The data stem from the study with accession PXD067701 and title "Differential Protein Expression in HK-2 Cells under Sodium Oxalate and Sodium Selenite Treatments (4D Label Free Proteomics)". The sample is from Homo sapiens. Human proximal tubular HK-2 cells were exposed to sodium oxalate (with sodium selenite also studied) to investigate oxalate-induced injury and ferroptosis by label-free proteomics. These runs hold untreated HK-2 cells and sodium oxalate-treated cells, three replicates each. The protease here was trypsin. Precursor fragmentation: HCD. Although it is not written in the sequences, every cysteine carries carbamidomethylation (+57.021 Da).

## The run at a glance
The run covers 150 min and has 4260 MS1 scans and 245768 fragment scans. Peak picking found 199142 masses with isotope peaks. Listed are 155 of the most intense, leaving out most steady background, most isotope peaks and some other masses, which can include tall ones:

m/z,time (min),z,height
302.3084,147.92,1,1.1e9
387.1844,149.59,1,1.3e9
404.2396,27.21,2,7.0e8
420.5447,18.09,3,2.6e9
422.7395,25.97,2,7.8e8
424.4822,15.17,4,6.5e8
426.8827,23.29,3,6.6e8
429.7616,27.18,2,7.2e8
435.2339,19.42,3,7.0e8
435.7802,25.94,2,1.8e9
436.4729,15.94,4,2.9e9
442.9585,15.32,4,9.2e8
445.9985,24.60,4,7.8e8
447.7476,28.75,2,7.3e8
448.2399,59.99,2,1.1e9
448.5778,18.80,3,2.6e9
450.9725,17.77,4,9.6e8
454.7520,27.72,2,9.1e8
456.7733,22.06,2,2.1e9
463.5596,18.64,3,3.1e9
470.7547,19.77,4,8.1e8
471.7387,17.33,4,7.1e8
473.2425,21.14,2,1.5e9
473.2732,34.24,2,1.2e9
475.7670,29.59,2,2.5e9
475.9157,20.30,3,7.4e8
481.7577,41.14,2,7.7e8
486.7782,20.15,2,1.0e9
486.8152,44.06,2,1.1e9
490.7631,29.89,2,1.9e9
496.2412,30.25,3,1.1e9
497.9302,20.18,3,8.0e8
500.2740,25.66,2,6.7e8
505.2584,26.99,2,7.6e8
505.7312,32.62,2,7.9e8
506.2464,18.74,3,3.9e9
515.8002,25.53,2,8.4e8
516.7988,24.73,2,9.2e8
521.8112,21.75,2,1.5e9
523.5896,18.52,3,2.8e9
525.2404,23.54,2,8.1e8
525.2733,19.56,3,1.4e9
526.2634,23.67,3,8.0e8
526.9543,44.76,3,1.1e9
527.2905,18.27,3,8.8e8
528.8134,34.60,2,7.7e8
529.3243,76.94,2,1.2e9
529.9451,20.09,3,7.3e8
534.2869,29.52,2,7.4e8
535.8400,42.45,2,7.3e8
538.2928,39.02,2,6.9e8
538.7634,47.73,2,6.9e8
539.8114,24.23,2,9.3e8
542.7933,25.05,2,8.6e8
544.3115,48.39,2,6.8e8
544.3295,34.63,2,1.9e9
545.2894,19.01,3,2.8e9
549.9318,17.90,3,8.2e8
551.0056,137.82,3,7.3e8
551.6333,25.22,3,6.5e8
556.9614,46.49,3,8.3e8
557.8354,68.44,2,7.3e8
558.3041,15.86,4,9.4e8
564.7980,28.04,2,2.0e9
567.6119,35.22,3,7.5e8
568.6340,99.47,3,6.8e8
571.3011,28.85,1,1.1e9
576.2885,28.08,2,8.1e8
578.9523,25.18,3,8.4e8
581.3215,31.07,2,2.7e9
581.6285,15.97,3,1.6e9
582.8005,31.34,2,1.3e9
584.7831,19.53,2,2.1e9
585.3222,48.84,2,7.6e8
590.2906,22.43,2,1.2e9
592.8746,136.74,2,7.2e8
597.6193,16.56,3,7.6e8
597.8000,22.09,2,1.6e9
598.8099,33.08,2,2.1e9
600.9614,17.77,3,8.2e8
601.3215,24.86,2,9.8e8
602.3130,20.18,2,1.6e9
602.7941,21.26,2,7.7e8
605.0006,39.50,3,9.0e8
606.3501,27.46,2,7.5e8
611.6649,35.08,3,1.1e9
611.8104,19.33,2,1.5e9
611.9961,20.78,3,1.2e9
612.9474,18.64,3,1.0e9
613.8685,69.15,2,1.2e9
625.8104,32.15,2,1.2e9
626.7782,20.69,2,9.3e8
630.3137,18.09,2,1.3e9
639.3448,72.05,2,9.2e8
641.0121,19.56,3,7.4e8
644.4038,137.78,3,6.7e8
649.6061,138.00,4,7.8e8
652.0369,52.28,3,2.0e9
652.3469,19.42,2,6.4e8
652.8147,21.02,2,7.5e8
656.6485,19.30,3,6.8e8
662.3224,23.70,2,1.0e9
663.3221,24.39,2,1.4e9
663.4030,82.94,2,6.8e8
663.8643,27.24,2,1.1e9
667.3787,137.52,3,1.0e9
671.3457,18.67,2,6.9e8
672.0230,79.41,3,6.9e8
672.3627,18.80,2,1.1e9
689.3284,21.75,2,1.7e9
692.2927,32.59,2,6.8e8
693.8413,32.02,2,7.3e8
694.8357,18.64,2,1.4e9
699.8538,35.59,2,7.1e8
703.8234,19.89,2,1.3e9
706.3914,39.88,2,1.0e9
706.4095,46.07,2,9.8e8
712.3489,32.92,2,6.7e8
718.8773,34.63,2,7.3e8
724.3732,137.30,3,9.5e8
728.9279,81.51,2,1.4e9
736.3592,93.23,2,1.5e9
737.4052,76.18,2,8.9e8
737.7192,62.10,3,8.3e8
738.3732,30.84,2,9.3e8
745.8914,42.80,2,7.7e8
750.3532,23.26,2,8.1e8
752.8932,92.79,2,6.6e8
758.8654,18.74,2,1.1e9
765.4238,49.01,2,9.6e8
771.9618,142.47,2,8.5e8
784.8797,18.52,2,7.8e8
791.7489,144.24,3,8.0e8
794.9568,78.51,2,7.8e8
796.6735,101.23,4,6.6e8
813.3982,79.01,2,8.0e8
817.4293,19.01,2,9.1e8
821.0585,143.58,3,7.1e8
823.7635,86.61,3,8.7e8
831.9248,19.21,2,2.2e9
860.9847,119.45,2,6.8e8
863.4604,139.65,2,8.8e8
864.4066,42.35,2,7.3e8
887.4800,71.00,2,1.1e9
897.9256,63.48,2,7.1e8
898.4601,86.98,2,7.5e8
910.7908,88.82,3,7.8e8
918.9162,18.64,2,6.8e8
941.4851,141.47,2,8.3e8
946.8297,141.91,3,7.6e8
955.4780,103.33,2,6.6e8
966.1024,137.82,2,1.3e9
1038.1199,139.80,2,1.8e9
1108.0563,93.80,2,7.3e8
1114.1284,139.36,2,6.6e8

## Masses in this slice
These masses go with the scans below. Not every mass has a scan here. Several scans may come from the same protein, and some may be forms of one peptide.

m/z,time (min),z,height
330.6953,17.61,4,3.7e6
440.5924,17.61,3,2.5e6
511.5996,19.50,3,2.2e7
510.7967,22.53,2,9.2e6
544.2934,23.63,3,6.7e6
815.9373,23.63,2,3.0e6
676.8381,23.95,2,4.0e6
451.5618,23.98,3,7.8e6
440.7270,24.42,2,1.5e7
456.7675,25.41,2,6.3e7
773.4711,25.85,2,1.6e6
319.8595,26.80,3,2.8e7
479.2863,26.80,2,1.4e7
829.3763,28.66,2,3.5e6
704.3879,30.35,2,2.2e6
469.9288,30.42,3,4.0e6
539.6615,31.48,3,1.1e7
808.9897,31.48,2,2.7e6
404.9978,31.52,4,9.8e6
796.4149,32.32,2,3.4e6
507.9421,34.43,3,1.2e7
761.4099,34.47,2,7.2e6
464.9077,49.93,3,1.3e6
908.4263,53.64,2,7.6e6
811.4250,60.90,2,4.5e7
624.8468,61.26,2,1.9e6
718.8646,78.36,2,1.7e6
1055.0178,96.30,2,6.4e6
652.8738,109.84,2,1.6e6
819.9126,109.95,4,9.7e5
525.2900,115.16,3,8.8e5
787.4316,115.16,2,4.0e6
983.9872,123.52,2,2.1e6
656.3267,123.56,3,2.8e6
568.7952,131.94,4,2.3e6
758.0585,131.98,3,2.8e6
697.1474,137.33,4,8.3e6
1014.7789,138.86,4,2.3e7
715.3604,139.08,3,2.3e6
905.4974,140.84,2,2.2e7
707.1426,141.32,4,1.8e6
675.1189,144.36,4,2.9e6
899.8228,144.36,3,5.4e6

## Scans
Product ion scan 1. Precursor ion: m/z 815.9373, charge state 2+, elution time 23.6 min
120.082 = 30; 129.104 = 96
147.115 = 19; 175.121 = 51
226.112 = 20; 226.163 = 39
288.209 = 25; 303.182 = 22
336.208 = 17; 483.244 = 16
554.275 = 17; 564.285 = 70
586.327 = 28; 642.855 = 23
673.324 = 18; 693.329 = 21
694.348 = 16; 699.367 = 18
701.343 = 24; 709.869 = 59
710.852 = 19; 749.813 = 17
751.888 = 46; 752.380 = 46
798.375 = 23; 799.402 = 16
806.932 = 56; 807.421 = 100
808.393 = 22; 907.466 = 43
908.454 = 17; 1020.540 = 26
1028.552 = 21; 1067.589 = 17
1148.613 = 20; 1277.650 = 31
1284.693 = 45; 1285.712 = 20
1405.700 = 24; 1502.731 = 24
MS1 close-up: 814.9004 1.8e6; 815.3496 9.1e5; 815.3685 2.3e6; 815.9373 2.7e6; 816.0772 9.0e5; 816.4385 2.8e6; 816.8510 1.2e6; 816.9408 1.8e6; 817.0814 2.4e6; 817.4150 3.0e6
Match: KPQEQLTLEPYER
Reliability: 0.99
Interpreted peaks:
y1 175.12
y4 564.29
y5 693.33
y7 907.47
y8 1020.54
y9 1148.61
y10 1277.65
y11 1405.70
y12²⁺ 751.89
b9 1067.59
y11-H2O²⁺ 694.35
b3-H2O 336.21
parent-H2O²⁺ 806.93
parent-NH3²⁺ 807.42

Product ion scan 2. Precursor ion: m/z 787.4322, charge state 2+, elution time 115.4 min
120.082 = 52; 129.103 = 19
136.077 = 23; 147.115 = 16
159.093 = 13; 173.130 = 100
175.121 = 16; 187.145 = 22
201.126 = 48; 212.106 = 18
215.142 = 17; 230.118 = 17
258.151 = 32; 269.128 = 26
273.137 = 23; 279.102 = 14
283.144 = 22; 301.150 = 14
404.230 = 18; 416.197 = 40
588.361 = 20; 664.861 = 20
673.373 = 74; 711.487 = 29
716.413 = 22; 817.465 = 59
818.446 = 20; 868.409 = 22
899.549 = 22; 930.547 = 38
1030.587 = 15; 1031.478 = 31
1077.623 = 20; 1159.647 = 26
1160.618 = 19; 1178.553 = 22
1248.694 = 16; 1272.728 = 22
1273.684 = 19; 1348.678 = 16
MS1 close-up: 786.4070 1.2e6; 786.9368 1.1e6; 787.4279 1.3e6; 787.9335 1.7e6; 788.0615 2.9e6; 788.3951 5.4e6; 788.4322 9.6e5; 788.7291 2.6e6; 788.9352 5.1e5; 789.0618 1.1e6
Match: DLPGNFLTQALTQR
Reliability: 0.99
Interpreted peaks:
y1 175.12
y3 404.23
y6 716.41
y7 817.47
y8 930.55
y9 1077.62
y11 1248.69
y12²⁺ 673.37
y12-NH3²⁺ 664.86
a2 201.13
internal PGN 269.13
internal PGNF 416.20
Imm-F 120.08

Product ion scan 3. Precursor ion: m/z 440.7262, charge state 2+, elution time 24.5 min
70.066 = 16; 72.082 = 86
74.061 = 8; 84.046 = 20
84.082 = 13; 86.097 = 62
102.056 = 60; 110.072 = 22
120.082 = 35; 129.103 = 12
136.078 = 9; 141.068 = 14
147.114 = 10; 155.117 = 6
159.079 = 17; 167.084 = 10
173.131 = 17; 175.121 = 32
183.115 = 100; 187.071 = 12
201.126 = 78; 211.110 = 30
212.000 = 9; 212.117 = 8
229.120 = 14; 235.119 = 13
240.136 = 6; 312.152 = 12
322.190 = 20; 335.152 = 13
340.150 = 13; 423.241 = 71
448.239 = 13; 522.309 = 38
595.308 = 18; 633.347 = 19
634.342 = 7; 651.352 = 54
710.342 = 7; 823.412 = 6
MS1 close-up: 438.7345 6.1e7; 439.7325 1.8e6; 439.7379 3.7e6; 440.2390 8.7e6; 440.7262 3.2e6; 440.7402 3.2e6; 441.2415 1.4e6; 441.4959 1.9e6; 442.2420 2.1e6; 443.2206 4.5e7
Match: EGVFICR
Reliability: 0.80
Interpreted peaks:
y1 175.12
y2 335.15
y3 448.24
y4 595.31
b2 187.07
a1 102.06
a2 159.08
Imm-V 72.08
Imm-E-H2O 84.05
Imm-L/I 86.10
Imm-F 120.08

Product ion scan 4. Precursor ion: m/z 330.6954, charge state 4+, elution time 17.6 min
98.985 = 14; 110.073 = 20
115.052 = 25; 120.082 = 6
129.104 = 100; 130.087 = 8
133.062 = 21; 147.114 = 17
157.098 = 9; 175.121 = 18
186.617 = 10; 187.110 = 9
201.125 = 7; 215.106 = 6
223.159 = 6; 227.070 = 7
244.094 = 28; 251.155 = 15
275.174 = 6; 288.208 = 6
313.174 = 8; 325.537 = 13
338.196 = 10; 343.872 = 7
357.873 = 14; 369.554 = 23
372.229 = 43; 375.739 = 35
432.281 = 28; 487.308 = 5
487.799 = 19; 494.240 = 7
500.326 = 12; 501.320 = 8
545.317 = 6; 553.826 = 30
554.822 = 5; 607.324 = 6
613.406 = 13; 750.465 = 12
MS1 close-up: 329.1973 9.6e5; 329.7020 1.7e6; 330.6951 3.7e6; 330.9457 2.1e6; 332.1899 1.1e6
Match: GGVDQIHIKPGAK
Reliability: 0.99
Interpreted peaks:
y1 147.11
y3 275.17
y4 372.23
y4²⁺ 186.62
y5 500.33
y6 613.41
y7 750.47
y7²⁺ 375.74
y8²⁺ 432.28
y10²⁺ 553.83
y10³⁺ 369.55
b2 115.05
y1-H2O 129.10
y1-NH3 130.09
y2-NH3 201.13
y9-NH3²⁺ 487.80
y10-NH3²⁺ 545.32
internal GV 157.10
internal VD-CO 187.11
internal VD 215.11
internal IH-CO 223.16
internal DQ 244.09
internal IH 251.16
internal DQIH 494.24
Imm-H 110.07

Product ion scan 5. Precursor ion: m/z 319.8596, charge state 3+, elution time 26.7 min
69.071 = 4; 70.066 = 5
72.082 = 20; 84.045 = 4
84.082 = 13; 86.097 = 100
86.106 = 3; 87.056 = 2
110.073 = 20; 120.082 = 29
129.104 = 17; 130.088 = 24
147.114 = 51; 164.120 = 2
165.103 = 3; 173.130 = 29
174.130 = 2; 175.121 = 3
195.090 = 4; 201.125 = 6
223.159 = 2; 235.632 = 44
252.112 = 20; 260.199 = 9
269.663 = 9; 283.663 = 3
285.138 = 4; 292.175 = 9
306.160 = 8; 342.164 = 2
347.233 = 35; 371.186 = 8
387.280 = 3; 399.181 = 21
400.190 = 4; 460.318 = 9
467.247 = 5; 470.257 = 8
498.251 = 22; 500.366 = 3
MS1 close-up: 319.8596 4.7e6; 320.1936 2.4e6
Match: GGHFVISIK
Reliability: 0.99
Interpreted peaks:
y1 147.11
y2 260.20
y3 347.23
y4 460.32
b3 252.11
b4 399.18
b5 498.25
y1-H2O 129.10
y1-NH3 130.09
a2 87.06
a4 371.19
a5 470.26
internal IS-CO 173.13
internal GH 195.09
internal IS 201.13
internal HF 285.14
Imm-V 72.08
Imm-K-NH3 84.08
Imm-L/I 86.10
Imm-H 110.07
Imm-F 120.08

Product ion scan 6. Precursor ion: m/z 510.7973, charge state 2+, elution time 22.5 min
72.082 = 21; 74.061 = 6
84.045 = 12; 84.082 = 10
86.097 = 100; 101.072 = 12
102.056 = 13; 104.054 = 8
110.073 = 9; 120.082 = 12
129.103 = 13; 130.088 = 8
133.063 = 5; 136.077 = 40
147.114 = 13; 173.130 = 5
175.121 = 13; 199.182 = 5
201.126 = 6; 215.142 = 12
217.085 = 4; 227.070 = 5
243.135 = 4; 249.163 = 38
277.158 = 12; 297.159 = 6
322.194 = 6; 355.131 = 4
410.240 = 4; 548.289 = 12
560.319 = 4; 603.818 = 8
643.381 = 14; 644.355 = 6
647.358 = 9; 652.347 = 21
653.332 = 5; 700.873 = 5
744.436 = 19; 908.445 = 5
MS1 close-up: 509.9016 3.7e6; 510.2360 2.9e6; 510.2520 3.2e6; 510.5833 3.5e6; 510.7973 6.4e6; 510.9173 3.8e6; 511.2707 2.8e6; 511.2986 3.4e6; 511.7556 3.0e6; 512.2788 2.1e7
Match: YITPAQISK
Reliability: 0.45
Interpreted peaks:
y1 147.11
y6 643.38
y6²⁺ 322.19
y7 744.44
b2 277.16
y1-H2O 129.10
y1-NH3 130.09
a2 249.16
internal IS-CO 173.13
internal IS 201.13
internal IT 215.14
internal PAQ 297.16
Imm-T 74.06
Imm-Q-NH3 84.05
Imm-K-NH3 84.08
Imm-L/I 86.10
Imm-Q 101.07
Imm-Y 136.08

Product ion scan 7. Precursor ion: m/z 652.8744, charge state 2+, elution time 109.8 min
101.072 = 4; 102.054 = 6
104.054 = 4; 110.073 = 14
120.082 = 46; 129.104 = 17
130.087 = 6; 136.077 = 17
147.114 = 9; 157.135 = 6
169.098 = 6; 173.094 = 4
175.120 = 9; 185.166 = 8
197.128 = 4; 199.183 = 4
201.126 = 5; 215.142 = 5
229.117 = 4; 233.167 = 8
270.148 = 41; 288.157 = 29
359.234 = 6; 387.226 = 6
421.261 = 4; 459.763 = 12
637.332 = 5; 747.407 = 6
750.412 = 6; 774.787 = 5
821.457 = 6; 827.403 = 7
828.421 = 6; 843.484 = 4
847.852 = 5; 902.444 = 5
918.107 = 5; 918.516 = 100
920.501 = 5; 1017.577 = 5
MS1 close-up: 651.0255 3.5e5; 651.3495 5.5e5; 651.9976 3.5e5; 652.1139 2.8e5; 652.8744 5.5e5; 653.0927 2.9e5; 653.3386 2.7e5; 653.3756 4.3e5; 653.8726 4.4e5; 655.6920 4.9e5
Match: SSLVPALTDFVR
Reliability: 0.99
Interpreted peaks:
y1 175.12
y3 421.26
y5 637.33
y6 750.41
y7 821.46
y8 918.52
y8²⁺ 459.76
y9 1017.58
b3 288.16
b4 387.23
b3-H2O 270.15
a4 359.23
internal PA 169.10
internal VP 197.13
internal SL 201.13
internal LT 215.14
Imm-F 120.08

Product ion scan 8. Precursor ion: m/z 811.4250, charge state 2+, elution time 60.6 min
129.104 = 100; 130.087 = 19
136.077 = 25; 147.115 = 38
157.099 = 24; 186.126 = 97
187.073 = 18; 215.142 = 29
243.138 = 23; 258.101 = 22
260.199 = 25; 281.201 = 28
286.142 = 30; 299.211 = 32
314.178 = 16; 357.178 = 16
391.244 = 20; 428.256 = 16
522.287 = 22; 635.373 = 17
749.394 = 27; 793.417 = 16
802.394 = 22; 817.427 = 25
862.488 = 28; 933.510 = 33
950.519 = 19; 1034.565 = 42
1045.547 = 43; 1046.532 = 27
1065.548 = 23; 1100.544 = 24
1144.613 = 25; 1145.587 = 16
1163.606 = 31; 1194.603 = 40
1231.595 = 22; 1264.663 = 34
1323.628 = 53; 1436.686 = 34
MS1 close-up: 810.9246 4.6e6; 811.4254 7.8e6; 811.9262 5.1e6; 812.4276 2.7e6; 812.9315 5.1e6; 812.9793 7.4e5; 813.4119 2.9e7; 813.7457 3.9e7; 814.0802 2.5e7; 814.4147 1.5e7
Match: GKIEEDSEVLMMIK
Reliability: 0.99
Interpreted peaks:
y1 147.12
y2 260.20
y3 391.24
y4 522.29
y5 635.37
y8 950.52
y9 1065.55
y10 1194.60
y11 1323.63
b2 186.13
b3 299.21
b4 428.26
b10 1100.54
b11 1231.60
y1-H2O 129.10
y1-NH3 130.09
b3-H2O 281.20
internal IE-CO 215.14
internal IE 243.14

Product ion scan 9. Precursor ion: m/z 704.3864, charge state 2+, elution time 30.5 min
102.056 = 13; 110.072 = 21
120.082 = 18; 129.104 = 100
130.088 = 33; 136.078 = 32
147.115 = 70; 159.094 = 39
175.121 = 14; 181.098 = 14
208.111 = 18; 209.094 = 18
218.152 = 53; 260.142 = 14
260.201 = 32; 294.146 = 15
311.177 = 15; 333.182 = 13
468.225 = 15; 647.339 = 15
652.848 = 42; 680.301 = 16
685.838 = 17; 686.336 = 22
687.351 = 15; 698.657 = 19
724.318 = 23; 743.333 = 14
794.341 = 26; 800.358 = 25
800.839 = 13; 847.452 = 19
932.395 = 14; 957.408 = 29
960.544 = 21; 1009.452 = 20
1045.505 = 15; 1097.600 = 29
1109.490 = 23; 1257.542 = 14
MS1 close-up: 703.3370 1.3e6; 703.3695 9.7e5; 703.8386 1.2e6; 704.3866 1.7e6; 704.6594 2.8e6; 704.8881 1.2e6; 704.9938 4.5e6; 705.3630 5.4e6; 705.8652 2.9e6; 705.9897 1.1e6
Match: NPVHLITEEDLK
Reliability: 0.70
Interpreted peaks:
y1 147.12
y2 260.20
y7 847.45
y8 960.54
y9 1097.60
b3 311.18
y1-H2O 129.10
y1-NH3 130.09
b3-NH3 294.15
Imm-E 102.06
Imm-H 110.07

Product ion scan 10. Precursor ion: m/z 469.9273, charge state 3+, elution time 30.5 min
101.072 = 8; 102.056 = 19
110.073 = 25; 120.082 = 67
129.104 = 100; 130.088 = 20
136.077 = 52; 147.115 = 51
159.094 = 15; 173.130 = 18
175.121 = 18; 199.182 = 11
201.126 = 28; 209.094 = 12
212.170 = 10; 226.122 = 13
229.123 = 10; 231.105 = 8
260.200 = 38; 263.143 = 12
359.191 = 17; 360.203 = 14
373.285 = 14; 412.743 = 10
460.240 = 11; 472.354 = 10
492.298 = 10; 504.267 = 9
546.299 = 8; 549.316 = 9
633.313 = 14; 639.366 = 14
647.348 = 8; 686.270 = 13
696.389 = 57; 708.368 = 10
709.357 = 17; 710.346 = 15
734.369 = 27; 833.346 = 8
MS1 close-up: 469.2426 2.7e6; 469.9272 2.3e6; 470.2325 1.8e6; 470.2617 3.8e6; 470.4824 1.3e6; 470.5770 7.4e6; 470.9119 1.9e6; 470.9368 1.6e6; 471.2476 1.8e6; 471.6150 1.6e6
Match: NPVHLITEEDLK
Reliability: 0.99
Interpreted peaks:
y1 147.12
y2 260.20
y4 504.27
y5 633.31
y6 734.37
y11²⁺ 647.35
y1-H2O 129.10
y1-NH3 130.09
Imm-E 102.06
Imm-H 110.07

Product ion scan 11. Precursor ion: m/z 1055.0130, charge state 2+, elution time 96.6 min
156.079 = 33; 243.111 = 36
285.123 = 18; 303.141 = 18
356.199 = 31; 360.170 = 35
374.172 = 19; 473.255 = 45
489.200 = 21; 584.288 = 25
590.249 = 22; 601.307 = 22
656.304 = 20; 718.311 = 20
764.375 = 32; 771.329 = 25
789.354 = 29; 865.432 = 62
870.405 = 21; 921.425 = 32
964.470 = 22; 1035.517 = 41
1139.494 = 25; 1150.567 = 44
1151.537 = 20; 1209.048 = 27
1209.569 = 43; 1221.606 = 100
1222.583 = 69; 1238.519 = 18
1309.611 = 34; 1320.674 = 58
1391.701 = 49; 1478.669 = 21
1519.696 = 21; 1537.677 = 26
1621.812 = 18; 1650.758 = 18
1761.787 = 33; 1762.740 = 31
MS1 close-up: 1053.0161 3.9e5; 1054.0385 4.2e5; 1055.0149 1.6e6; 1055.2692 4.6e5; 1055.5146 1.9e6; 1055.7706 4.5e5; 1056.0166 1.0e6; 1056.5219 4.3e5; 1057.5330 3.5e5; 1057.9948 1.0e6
Match: SGSAADTQAVADAVTYQLGFH
Reliability: 0.99
Interpreted peaks:
y1 156.08
y3 360.17
y4 473.26
y6 764.38
y7 865.43
y10 1150.57
y11 1221.61
y12 1320.67
y13 1391.70
b5 374.17
b6 489.20
b7 590.25
b8 718.31
b9 789.35
y5-NH3 584.29
b4-H2O 285.12
b9-H2O 771.33
b10-H2O 870.41

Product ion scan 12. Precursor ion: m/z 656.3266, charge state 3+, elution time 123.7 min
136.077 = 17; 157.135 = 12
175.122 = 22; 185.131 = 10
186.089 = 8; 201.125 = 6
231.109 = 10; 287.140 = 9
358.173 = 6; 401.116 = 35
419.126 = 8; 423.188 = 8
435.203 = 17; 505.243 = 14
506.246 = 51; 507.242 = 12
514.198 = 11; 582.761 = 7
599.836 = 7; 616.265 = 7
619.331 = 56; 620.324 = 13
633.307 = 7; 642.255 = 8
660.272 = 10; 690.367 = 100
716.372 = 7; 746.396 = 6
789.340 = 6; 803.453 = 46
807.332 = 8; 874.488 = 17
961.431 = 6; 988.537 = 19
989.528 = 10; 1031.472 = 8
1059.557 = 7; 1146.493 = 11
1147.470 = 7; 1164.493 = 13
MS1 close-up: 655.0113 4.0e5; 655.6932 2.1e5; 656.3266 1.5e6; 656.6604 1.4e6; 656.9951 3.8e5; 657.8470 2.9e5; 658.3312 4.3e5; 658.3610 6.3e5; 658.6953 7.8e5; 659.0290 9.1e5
Match: EECLQFTANALALAMER
Reliability: 0.99
Interpreted peaks:
y1 175.12
y3 435.20
y4 506.25
y5 619.33
y6 690.37
y7 803.45
y8 874.49
y9 988.54
y10 1059.56
b3 419.13
b5 660.27
b6 807.33
b10 1164.49
y2-NH3 287.14
b3-H2O 401.12
b4-H2O 514.20
b5-H2O 642.26
b6-H2O 789.34
b8-H2O 961.43
b10-H2O 1146.49
b10-NH3 1147.47
internal AL-CO 157.14
internal AL 185.13
internal AN 186.09
internal TANA 358.17

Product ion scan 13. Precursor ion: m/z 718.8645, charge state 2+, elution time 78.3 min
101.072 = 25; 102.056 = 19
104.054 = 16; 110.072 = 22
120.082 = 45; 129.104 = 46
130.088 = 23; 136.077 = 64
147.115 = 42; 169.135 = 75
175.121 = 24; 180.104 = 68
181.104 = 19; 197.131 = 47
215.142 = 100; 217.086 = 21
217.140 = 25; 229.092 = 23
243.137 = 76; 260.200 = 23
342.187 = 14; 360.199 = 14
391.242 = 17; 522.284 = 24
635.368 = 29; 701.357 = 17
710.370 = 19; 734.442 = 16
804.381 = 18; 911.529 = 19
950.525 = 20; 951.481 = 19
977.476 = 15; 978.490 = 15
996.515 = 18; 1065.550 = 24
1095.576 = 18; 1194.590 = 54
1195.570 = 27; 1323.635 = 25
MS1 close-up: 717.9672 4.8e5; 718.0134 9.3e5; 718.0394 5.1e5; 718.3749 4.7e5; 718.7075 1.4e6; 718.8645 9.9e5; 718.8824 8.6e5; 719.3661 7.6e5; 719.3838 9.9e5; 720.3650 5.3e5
Against scan 8, the neutral mass is about 185.12 Da lighter. The peaks in common include that scan's y2, y3, y4, y5, y8, y9, y10 and y11. Moved by the same mass: scan 8's b4 to 243.14 (b2 here).
Match: IEEDSEVLMMIK
Reliability: 0.99
Interpreted peaks:
y1 147.12
y2 260.20
y3 391.24
y4 522.28
y5 635.37
y6 734.44
y8 950.53
y9 1065.55
y10 1194.59
y11 1323.64
b2 243.14
y1-H2O 129.10
y1-NH3 130.09
a2 215.14
Imm-E 102.06
Imm-M 104.05

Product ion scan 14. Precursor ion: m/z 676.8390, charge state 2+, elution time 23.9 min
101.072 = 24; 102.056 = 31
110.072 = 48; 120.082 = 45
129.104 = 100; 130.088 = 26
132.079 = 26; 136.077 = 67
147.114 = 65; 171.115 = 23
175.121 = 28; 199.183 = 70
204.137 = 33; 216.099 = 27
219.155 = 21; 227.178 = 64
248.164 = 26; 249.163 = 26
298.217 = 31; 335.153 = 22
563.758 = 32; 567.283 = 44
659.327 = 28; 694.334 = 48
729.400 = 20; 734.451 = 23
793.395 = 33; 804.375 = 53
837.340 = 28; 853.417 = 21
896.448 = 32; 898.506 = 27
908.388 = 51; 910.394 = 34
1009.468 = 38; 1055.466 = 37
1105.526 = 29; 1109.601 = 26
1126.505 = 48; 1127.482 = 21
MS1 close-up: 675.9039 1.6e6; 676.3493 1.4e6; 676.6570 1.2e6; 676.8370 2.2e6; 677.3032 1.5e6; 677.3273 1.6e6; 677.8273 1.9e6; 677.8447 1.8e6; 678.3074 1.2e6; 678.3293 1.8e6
Match: LLAFACDDKDGK
Reliability: 0.99
Interpreted peaks:
y1 147.11
y2 204.14
y7 837.34
y8 908.39
y9 1055.47
y10 1126.51
y10²⁺ 563.76
b2 227.18
b3 298.22
y1-H2O 129.10
y1-NH3 130.09
a2 199.18
Imm-F 120.08

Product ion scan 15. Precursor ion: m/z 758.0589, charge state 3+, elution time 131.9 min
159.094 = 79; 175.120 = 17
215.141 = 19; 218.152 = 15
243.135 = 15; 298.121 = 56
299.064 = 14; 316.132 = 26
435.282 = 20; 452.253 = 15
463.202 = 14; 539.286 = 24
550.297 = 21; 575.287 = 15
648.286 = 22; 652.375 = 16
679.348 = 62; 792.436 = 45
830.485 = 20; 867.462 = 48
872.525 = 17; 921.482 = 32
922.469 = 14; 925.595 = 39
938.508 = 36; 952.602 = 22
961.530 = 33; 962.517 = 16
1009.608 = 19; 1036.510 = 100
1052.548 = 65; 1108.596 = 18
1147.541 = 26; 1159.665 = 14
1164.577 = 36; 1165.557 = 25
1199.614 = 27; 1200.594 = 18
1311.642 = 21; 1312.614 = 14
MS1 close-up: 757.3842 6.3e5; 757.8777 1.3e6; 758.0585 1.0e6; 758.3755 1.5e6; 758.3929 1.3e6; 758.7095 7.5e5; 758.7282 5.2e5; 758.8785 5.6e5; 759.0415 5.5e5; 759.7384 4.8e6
Match: KKPEISFMFQDEIEDFLR
Reliability: 0.99
Interpreted peaks:
y1 175.12
y3 435.28
y4 550.30
y5 679.35
y6 792.44
y7 921.48
y8 1036.51
y9 1164.58
y10 1311.64
b7 830.49
b8 961.53
b9 1108.60
y9-NH3 1147.54

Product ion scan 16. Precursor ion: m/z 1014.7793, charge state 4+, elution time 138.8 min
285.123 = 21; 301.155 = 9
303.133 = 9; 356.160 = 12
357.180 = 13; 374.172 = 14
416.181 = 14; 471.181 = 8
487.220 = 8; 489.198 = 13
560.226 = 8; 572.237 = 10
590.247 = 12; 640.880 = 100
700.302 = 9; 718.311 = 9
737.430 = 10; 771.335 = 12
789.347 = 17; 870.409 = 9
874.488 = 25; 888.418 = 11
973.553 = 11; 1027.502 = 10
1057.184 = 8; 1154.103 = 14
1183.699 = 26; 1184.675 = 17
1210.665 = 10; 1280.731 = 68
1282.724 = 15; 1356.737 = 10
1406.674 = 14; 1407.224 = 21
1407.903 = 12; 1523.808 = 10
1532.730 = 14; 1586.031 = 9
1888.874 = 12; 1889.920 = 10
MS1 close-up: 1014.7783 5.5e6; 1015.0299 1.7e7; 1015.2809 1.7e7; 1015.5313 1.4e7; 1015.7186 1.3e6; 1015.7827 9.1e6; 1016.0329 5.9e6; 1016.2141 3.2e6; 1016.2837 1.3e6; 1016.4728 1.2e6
Against scan 11, this peptide measures about 1947.08 Da heavier. Shared peaks include scan 11's b5, b6, b7, b8 and b9.
Match: SGSAADTQAVADAVTYQLGFHSIELNEPPLVHTAASLFK
Reliability: 0.90
Interpreted peaks:
y7 737.43
y8 874.49
y9 973.55
y11 1183.70
y12²⁺ 640.88
y22²⁺ 1210.67
b4 303.13
b5 374.17
b6 489.20
b7 590.25
b8 718.31
b9 789.35
b10 888.42
b4-H2O 285.12
b5-H2O 356.16
b7-H2O 572.24
b8-H2O 700.30
b9-H2O 771.34
b10-H2O 870.41
internal TQA 301.16
internal ELN 357.18
internal ADTQ 416.18

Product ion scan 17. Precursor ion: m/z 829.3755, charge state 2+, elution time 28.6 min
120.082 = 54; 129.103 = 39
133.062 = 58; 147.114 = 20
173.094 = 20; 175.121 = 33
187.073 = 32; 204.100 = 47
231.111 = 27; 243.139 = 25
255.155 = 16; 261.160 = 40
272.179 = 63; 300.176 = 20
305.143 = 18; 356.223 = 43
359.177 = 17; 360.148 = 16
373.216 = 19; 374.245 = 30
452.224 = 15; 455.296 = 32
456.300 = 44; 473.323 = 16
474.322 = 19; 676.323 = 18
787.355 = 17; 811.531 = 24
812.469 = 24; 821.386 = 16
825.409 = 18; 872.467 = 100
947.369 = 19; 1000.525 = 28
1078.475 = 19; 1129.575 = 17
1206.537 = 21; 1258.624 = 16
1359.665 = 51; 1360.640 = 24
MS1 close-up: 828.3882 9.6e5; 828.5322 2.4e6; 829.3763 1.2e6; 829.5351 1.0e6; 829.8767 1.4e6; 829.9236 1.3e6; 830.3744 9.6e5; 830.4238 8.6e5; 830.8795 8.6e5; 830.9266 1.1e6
Match: EGMTKEECLQFTAN
Reliability: 0.90
Interpreted peaks:
y1 133.06
y2 204.10
y3 305.14
y4 452.22
b2 187.07
b9 1078.48
b10 1206.54
y6-NH3 676.32
b8-H2O 947.37
Imm-F 120.08

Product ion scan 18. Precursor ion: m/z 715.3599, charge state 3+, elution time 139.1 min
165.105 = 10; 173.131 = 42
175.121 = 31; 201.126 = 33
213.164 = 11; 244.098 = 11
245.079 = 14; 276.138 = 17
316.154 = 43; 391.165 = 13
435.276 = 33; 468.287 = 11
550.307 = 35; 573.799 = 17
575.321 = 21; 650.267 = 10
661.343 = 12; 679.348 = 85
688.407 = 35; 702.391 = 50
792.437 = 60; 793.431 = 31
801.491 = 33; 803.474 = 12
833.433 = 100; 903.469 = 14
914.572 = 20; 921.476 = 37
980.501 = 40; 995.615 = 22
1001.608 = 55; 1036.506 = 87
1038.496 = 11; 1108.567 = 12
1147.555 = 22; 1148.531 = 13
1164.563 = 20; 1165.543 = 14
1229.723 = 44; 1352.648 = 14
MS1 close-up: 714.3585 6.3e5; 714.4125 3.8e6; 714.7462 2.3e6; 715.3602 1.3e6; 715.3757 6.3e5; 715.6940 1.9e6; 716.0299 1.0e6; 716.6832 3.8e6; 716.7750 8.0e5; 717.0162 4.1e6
Relative to scan 15, this peptide measures about 128.10 Da lighter. Recurring here: scan 15's y1, y3, y4, y5, y6, y7, y8 and y9. Moved by the same mass: scan 15's b7 to 702.39 (b6 here), b8 to 833.43 (b7 here), b9 to 980.50 (b8 here).
Match: KPEISFMFQDEIEDFLR
Reliability: 0.99
Interpreted peaks:
y1 175.12
y3 435.28
y4 550.31
y5 679.35
y6 792.44
y7 921.48
y8 1036.51
y9 1164.56
b4 468.29
b6 702.39
b7 833.43
b8 980.50
b9 1108.57
y5-H2O 661.34
y7-H2O 903.47
internal IS-CO 173.13
internal IS 201.13
internal DE 245.08
internal FQ 276.14
internal FQD 391.17

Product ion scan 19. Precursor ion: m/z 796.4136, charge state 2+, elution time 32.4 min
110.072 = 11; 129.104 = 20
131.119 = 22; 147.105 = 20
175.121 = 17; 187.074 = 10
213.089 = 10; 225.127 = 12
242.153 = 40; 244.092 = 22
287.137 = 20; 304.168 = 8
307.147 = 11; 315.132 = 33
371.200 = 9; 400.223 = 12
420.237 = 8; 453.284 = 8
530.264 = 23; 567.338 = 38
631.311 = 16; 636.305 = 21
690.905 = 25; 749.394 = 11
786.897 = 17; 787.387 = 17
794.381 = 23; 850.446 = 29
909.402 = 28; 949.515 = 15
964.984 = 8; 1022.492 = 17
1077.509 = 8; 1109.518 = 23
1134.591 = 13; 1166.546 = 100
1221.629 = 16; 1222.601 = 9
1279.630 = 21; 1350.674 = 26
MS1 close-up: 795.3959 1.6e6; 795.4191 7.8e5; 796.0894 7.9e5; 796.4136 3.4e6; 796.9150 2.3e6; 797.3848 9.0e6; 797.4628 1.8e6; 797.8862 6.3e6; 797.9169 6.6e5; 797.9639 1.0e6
Match: LQESGQVTISELCK
Reliability: 0.99
Interpreted peaks:
y2 307.15
y3 420.24
y5 636.31
y6 749.39
y7 850.45
y8 949.52
y10 1134.59
y11 1221.63
y12 1350.67
b2 242.15
b3 371.20
y1-H2O 129.10
b2-NH3 225.13

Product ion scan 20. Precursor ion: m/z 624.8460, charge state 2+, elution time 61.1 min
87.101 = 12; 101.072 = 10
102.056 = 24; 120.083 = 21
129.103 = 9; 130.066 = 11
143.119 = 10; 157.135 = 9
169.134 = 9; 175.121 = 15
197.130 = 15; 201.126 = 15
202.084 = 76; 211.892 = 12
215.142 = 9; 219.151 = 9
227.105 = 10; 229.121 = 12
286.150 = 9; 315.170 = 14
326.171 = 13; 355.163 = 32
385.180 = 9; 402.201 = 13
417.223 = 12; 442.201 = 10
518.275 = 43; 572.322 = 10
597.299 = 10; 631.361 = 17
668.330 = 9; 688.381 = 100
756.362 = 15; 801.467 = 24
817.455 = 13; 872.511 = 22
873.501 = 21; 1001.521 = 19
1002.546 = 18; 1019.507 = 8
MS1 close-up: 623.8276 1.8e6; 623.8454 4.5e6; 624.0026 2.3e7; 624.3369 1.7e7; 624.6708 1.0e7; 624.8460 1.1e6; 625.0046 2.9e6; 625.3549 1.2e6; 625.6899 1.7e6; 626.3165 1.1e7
Match: GNFLTQALTQR
Reliability: 0.50
Interpreted peaks:
y1 175.12
y7 817.46
y2-NH3 286.15
Imm-Q 101.07
Imm-F 120.08

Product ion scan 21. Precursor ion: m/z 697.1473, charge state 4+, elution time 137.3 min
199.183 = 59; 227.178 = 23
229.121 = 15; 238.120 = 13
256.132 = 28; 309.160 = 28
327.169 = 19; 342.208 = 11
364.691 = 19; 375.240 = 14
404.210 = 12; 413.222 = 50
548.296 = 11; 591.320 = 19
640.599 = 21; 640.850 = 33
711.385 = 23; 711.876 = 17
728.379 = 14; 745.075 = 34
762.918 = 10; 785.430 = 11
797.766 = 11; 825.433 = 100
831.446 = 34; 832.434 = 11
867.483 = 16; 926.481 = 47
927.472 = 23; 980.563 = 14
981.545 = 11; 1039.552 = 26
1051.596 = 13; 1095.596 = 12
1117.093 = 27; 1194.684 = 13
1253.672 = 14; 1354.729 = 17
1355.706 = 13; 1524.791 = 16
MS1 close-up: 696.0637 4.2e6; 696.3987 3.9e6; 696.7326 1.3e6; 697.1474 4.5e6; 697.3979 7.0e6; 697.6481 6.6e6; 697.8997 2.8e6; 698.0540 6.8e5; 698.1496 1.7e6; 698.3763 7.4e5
Match: NAISLPTIGGSQALM(+15.99)LPLLSPVTFNSK
Reliability: 0.45
Interpreted peaks:
y21²⁺ 1095.60
b9 867.48

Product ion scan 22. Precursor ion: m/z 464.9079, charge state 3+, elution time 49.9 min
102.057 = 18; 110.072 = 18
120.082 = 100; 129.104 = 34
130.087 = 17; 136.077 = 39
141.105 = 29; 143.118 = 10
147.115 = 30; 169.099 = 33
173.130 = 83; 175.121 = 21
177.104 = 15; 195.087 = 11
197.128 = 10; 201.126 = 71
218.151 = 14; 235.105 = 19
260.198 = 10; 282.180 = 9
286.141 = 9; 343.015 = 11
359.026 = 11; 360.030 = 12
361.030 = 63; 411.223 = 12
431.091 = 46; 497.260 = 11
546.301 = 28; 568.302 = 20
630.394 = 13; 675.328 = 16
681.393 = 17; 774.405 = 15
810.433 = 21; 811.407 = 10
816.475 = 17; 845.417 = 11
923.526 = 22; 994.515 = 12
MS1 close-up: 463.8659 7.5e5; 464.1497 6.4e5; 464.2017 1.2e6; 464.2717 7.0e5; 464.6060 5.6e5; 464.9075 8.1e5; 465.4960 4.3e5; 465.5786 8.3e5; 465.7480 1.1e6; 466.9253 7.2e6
Match: DGLVYAVEFSHR
Reliability: 0.60
Interpreted peaks:
y1 175.12
y5 675.33
y6 774.41
y7 845.42
b3 286.14
b9 994.52
Imm-E 102.06
Imm-H 110.07
Imm-F 120.08
Imm-Y 136.08

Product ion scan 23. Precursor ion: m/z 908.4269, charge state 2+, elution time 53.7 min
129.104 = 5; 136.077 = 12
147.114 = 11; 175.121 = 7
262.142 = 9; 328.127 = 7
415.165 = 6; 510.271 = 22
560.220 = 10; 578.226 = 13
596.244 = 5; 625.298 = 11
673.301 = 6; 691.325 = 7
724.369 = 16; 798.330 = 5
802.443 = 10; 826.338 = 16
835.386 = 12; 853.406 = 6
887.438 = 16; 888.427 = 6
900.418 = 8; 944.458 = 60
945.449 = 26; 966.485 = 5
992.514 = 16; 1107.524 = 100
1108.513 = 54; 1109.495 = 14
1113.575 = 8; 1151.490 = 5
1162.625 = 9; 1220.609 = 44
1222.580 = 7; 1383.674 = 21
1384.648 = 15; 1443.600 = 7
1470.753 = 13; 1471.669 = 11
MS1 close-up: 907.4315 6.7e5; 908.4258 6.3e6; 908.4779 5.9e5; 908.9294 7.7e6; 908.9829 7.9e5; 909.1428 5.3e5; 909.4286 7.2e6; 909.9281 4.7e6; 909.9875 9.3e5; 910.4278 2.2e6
Match: GGSGSSYIYGYVDATYR
Reliability: 0.99
Interpreted peaks:
y1 175.12
y4 510.27
y5 625.30
y6 724.37
y7 887.44
y8 944.46
y9 1107.52
y10 1220.61
y11 1383.67
b7 596.24
b5-H2O 328.13
b6-H2O 415.17
b7-H2O 578.23
Imm-Y 136.08

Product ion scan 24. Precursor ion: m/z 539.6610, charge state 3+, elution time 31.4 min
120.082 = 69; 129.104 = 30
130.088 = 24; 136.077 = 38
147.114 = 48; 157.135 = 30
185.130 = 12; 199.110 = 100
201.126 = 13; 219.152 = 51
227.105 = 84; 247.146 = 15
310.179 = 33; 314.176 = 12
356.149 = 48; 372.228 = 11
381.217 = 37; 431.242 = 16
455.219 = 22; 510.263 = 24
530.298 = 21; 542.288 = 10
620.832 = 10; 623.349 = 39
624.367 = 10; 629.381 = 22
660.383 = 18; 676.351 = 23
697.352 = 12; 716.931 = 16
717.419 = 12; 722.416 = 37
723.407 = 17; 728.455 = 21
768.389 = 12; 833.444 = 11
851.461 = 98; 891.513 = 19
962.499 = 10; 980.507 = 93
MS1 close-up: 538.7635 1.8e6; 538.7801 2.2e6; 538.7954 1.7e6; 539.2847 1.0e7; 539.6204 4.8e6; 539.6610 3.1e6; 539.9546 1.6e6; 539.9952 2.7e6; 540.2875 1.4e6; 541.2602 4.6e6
Match: AILGGVDQIHIKPGAK
Reliability: 0.85
Interpreted peaks:
y1 147.11
y4 372.23
y13²⁺ 660.38
y14²⁺ 716.93
b2 185.13
y1-H2O 129.10
y1-NH3 130.09
y2-NH3 201.13
a2 157.14

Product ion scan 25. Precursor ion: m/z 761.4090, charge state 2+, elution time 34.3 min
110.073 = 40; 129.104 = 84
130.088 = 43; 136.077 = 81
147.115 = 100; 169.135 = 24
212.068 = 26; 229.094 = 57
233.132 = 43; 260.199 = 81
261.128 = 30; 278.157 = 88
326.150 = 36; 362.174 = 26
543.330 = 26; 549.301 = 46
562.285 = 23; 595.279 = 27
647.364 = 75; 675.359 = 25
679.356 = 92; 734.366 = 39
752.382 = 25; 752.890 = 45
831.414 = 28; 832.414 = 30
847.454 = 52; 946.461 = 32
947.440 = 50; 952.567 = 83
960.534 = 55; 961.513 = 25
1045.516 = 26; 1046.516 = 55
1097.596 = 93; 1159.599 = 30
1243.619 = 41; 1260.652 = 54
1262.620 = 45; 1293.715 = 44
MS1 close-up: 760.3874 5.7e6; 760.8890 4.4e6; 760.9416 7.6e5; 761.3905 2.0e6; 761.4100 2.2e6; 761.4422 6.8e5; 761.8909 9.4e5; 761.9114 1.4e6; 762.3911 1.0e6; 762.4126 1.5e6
Against scan 10, the neutral mass is about 114.04 Da heavier. The peaks in common include scan 10's y1, y2, y6 and y11²⁺.
Match: NNPVHLITEEDLK
Reliability: 0.99
Interpreted peaks:
y1 147.12
y2 260.20
y6 734.37
y7 847.45
y8 960.53
y9 1097.60
y9²⁺ 549.30
y11 1293.72
y11²⁺ 647.36
b2 229.09
b3 326.15
b5 562.29
b6 675.36
b11 1262.62
y1-H2O 129.10
y1-NH3 130.09
b2-NH3 212.07
b12-H2O²⁺ 679.36
parent-NH3²⁺ 752.89
Imm-H 110.07

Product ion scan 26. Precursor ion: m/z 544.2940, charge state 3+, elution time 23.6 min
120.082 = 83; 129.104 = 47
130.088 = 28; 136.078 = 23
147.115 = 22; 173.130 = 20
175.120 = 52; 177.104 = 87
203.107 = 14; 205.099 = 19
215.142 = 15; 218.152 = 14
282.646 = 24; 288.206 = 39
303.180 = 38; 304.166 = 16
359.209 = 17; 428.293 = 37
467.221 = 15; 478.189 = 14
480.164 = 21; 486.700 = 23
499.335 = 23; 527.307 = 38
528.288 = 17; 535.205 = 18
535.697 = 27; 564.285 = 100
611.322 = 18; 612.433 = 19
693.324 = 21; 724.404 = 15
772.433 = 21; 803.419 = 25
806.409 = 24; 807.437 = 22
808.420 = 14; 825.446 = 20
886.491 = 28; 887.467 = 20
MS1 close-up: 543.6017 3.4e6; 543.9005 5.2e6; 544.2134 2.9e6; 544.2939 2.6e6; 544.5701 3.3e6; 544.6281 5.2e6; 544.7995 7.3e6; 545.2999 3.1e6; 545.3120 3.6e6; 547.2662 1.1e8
Same neutral mass as scan 1, at another charge and at about the same time. Shared peaks include scan 1's y1, y4 and y5.
Match: KPQEQLTLEPYER
Reliability: 0.99
Interpreted peaks:
y1 175.12
y2 304.17
y3 467.22
y4 564.29
y4²⁺ 282.65
y5 693.32
y6 806.41
b5 611.32
b6 724.40
b7 825.45
b7-H2O 807.44
b7-NH3 808.42
Imm-Y 136.08

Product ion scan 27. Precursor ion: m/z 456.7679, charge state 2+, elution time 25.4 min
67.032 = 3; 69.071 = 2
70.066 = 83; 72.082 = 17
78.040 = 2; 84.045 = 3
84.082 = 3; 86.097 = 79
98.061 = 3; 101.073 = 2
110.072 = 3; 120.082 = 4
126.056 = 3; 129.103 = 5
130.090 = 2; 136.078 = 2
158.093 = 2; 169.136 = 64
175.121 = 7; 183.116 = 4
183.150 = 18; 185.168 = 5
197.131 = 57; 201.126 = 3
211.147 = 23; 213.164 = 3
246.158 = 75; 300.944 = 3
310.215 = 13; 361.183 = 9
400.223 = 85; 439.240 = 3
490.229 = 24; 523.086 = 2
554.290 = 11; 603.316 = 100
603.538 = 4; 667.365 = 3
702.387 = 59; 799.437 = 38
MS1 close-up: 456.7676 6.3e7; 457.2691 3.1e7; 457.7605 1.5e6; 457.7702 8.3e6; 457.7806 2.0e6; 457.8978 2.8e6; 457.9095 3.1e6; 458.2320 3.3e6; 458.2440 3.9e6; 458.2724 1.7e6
Match: IPVIEDAR
Reliability: 0.80
Other candidates: IPVLEDAR - 0.15
Interpreted peaks, assuming the first:
y1 175.12
y2 246.16
y3 361.18
y4 490.23
y5 603.32
y6 702.39
y7 799.44
y7²⁺ 400.22
b2 211.15
b3 310.22
b6 667.37
y1-NH3 158.09
a2 183.15
internal PV-CO 169.14
internal VI-CO 185.17
internal PV 197.13
internal VI 213.16
internal PVIED 554.29
Imm-P 70.07
Imm-V 72.08
Imm-E-H2O 84.05
Imm-L/I 86.10

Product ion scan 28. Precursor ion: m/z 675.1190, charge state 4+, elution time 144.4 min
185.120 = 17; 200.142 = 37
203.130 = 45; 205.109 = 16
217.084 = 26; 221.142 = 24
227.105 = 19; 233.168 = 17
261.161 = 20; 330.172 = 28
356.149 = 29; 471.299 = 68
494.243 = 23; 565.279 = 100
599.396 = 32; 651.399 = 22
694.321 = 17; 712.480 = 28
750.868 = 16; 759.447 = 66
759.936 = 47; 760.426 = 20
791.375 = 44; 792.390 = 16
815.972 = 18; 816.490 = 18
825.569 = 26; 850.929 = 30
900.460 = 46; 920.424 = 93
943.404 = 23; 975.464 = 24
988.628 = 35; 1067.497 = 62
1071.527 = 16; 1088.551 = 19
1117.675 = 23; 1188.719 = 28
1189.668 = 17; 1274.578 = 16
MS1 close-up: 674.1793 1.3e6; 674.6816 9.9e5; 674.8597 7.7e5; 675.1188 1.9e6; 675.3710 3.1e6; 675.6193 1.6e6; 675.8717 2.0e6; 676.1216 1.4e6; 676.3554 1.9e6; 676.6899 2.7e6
Match: HIQDAPEEFISELAEYLIKPLNK
Reliability: 0.99
Interpreted peaks:
y2 261.16
y4 471.30
y5 599.40
y6 712.48
y7 825.57
y8 988.63
y9 1117.68
y10 1188.72
y11²⁺ 651.40
y13²⁺ 759.45
b4 494.24
b5 565.28
b7 791.38
b8 920.42
b9 1067.50
internal SE 217.08
internal PE 227.11
internal ISE 330.17
internal PEE 356.15

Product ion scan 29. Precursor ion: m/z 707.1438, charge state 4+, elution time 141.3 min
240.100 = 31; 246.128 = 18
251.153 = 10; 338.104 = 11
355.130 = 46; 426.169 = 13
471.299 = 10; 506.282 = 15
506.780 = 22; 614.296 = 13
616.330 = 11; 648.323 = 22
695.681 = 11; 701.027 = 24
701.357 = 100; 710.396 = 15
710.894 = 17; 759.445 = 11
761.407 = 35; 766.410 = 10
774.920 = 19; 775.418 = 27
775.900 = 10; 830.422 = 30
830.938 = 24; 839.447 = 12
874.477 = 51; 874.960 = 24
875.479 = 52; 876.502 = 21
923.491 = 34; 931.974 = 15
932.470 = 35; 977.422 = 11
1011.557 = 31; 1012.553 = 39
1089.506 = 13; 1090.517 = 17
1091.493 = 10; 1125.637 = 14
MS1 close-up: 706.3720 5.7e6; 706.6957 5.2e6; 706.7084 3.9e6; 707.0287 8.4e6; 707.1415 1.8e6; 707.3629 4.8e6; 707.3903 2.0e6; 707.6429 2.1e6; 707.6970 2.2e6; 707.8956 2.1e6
Match: KHIQDAPEEFISELAEYLIKPLNK
Reliability: 0.60
Interpreted peaks:
y4 471.30
y13²⁺ 759.45

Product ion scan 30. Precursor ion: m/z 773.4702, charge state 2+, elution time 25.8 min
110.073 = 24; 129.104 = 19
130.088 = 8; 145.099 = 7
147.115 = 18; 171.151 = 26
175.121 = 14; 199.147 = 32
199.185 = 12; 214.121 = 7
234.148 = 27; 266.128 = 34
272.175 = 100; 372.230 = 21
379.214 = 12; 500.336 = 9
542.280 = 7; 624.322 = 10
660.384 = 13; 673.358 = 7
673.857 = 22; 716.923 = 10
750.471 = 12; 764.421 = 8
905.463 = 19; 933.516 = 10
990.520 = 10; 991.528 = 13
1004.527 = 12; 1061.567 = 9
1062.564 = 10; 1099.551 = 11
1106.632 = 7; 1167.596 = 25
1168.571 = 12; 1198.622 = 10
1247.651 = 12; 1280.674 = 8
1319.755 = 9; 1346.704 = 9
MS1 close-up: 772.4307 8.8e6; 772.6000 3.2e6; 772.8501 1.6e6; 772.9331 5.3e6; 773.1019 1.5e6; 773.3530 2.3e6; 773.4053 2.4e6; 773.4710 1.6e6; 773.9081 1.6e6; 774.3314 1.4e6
Against scan 24, this peptide measures about 71.04 Da lighter. Shared peaks include that scan's y1, y4, y13²⁺ and y14²⁺.
Match: ILGGVDQIHIKPGAK
Reliability: 0.99
Interpreted peaks:
y1 147.12
y4 372.23
y7 750.47
y10 1106.63
y13 1319.76
y13²⁺ 660.38
y14²⁺ 716.92
b9 933.52
y1-H2O 129.10
y1-NH3 130.09
a2 199.19
internal GGV 214.12
internal QIH 379.21
Imm-H 110.07

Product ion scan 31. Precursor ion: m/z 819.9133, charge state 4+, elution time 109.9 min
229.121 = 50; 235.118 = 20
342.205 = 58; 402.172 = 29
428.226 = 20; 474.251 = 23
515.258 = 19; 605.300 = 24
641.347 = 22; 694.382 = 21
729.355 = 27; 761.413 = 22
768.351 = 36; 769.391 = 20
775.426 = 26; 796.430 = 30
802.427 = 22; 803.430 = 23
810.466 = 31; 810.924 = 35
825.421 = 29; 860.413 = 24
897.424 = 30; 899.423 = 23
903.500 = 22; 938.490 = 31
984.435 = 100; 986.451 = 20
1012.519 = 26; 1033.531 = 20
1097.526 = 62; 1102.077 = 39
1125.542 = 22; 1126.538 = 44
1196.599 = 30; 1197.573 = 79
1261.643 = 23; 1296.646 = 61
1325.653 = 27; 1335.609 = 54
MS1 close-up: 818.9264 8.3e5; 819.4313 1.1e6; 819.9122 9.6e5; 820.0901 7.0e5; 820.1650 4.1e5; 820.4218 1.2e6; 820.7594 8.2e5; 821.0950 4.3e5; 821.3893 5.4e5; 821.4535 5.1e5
Match: GENINICWSPDGQTIAVGNKDDVVTFIDAK
Reliability: 0.60
Interpreted peaks:
y6 694.38
y15²⁺ 796.43
y17²⁺ 903.50
y21²⁺ 1102.08
y7-H2O 775.43
b21-H2O²⁺ 1126.54

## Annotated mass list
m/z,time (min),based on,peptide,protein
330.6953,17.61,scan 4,GGVDQIHIKPGAK,FBL
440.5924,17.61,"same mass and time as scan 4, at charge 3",GGVDQIHIKPGAK,FBL
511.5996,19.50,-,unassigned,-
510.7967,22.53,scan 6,YITPAQISK (only a guess),"UFL1, if the peptide is right"
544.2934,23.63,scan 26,KPQEQLTLEPYER,FBL (or a close relative)
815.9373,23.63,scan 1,KPQEQLTLEPYER,FBL (or a close relative)
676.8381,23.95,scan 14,LLAFACDDKDGK,THOC3
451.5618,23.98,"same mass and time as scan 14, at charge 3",LLAFACDDKDGK,THOC3
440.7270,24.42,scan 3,EGVFICR (uncertain),"FBL, if the peptide is right"
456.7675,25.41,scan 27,IPVIEDAR (I or L uncertain),FBL (or a close relative)
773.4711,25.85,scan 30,ILGGVDQIHIKPGAK,FBL
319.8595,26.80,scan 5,GGHFVISIK,FBL
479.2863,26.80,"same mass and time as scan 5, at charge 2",GGHFVISIK,FBL
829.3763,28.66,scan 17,EGMTKEECLQFTAN,PSMB6
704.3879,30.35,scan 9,NPVHLITEEDLK (uncertain),"UFL1, if the peptide is right"
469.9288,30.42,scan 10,NPVHLITEEDLK,UFL1
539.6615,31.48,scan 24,AILGGVDQIHIKPGAK,FBL
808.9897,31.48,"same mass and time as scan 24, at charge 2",AILGGVDQIHIKPGAK,FBL
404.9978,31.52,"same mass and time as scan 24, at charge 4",AILGGVDQIHIKPGAK,FBL
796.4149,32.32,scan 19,LQESGQVTISELCK,UFL1
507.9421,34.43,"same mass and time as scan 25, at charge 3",NNPVHLITEEDLK,UFL1
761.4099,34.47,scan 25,NNPVHLITEEDLK,UFL1
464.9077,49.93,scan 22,DGLVYAVEFSHR (uncertain),"FBL (or a close relative), if the peptide is right"
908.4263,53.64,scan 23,GGSGSSYIYGYVDATYR,PSMB6
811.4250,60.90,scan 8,GKIEEDSEVLMMIK,CUTA
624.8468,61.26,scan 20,GNFLTQALTQR (uncertain),"UFL1, if the peptide is right"
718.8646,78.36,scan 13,IEEDSEVLMMIK,CUTA
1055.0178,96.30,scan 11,SGSAADTQAVADAVTYQLGFH,PSMB6
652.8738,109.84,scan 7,SSLVPALTDFVR,CUTA
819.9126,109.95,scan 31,GENINICWSPDGQTIAVGNKDDVVTFIDAK (uncertain),"THOC3, if the peptide is right"
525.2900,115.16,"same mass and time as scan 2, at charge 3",DLPGNFLTQALTQR,UFL1
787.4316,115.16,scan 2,DLPGNFLTQALTQR,UFL1
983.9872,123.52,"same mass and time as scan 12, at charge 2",EECLQFTANALALAMER,PSMB6
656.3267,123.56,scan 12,EECLQFTANALALAMER,PSMB6
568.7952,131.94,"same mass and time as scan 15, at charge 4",KKPEISFMFQDEIEDFLR,UFL1
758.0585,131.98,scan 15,KKPEISFMFQDEIEDFLR,UFL1
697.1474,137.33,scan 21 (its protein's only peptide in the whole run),NAISLPTIGGSQALM(+15.99)LPLLSPVTFNSK (only a guess),"CDC42EP3, if the peptide is right (rests on one peptide)"
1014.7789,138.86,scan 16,SGSAADTQAVADAVTYQLGFHSIELNEPPLVHTAASLFK,PSMB6
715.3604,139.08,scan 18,KPEISFMFQDEIEDFLR,UFL1
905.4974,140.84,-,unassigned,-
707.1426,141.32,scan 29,KHIQDAPEEFISELAEYLIKPLNK (uncertain),"UFL1, if the peptide is right"
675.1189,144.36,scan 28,HIQDAPEEFISELAEYLIKPLNK,UFL1
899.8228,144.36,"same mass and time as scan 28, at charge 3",HIQDAPEEFISELAEYLIKPLNK,UFL1

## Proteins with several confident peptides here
- Scans 1, 4, 5, 24, 26, 27 and 30: 6 peptides of rRNA 2'-O-methyltransferase fibrillarin (FBL, P22087). These scans cover residues 147-162, 211-218, 257-265 and 292-304 of its 321 residues. 2 of the peptides could also come from a close relative. Scans 3 and 22 may belong here too.
- Scans 2, 10, 15, 18, 19, 25 and 28: 7 peptides of E3 UFM1-protein ligase 1 (UFL1, O94874). These scans cover residues 131-144, 147-160, 390-402, 470-487 and 489-511 of its 794 residues. Scans 6, 9, 20 and 29 may belong here too.
- Scans 7, 8 and 13: 3 peptides of Protein CutA (CUTA, O60888). These scans cover residues 111-124 and 127-138 of its 179 residues.
- Scans 11, 12, 16, 17 and 23: 5 peptides of Proteasome subunit beta type-6 (PSMB6, P28072). These scans cover residues 80-118 and 162-200 of its 239 residues.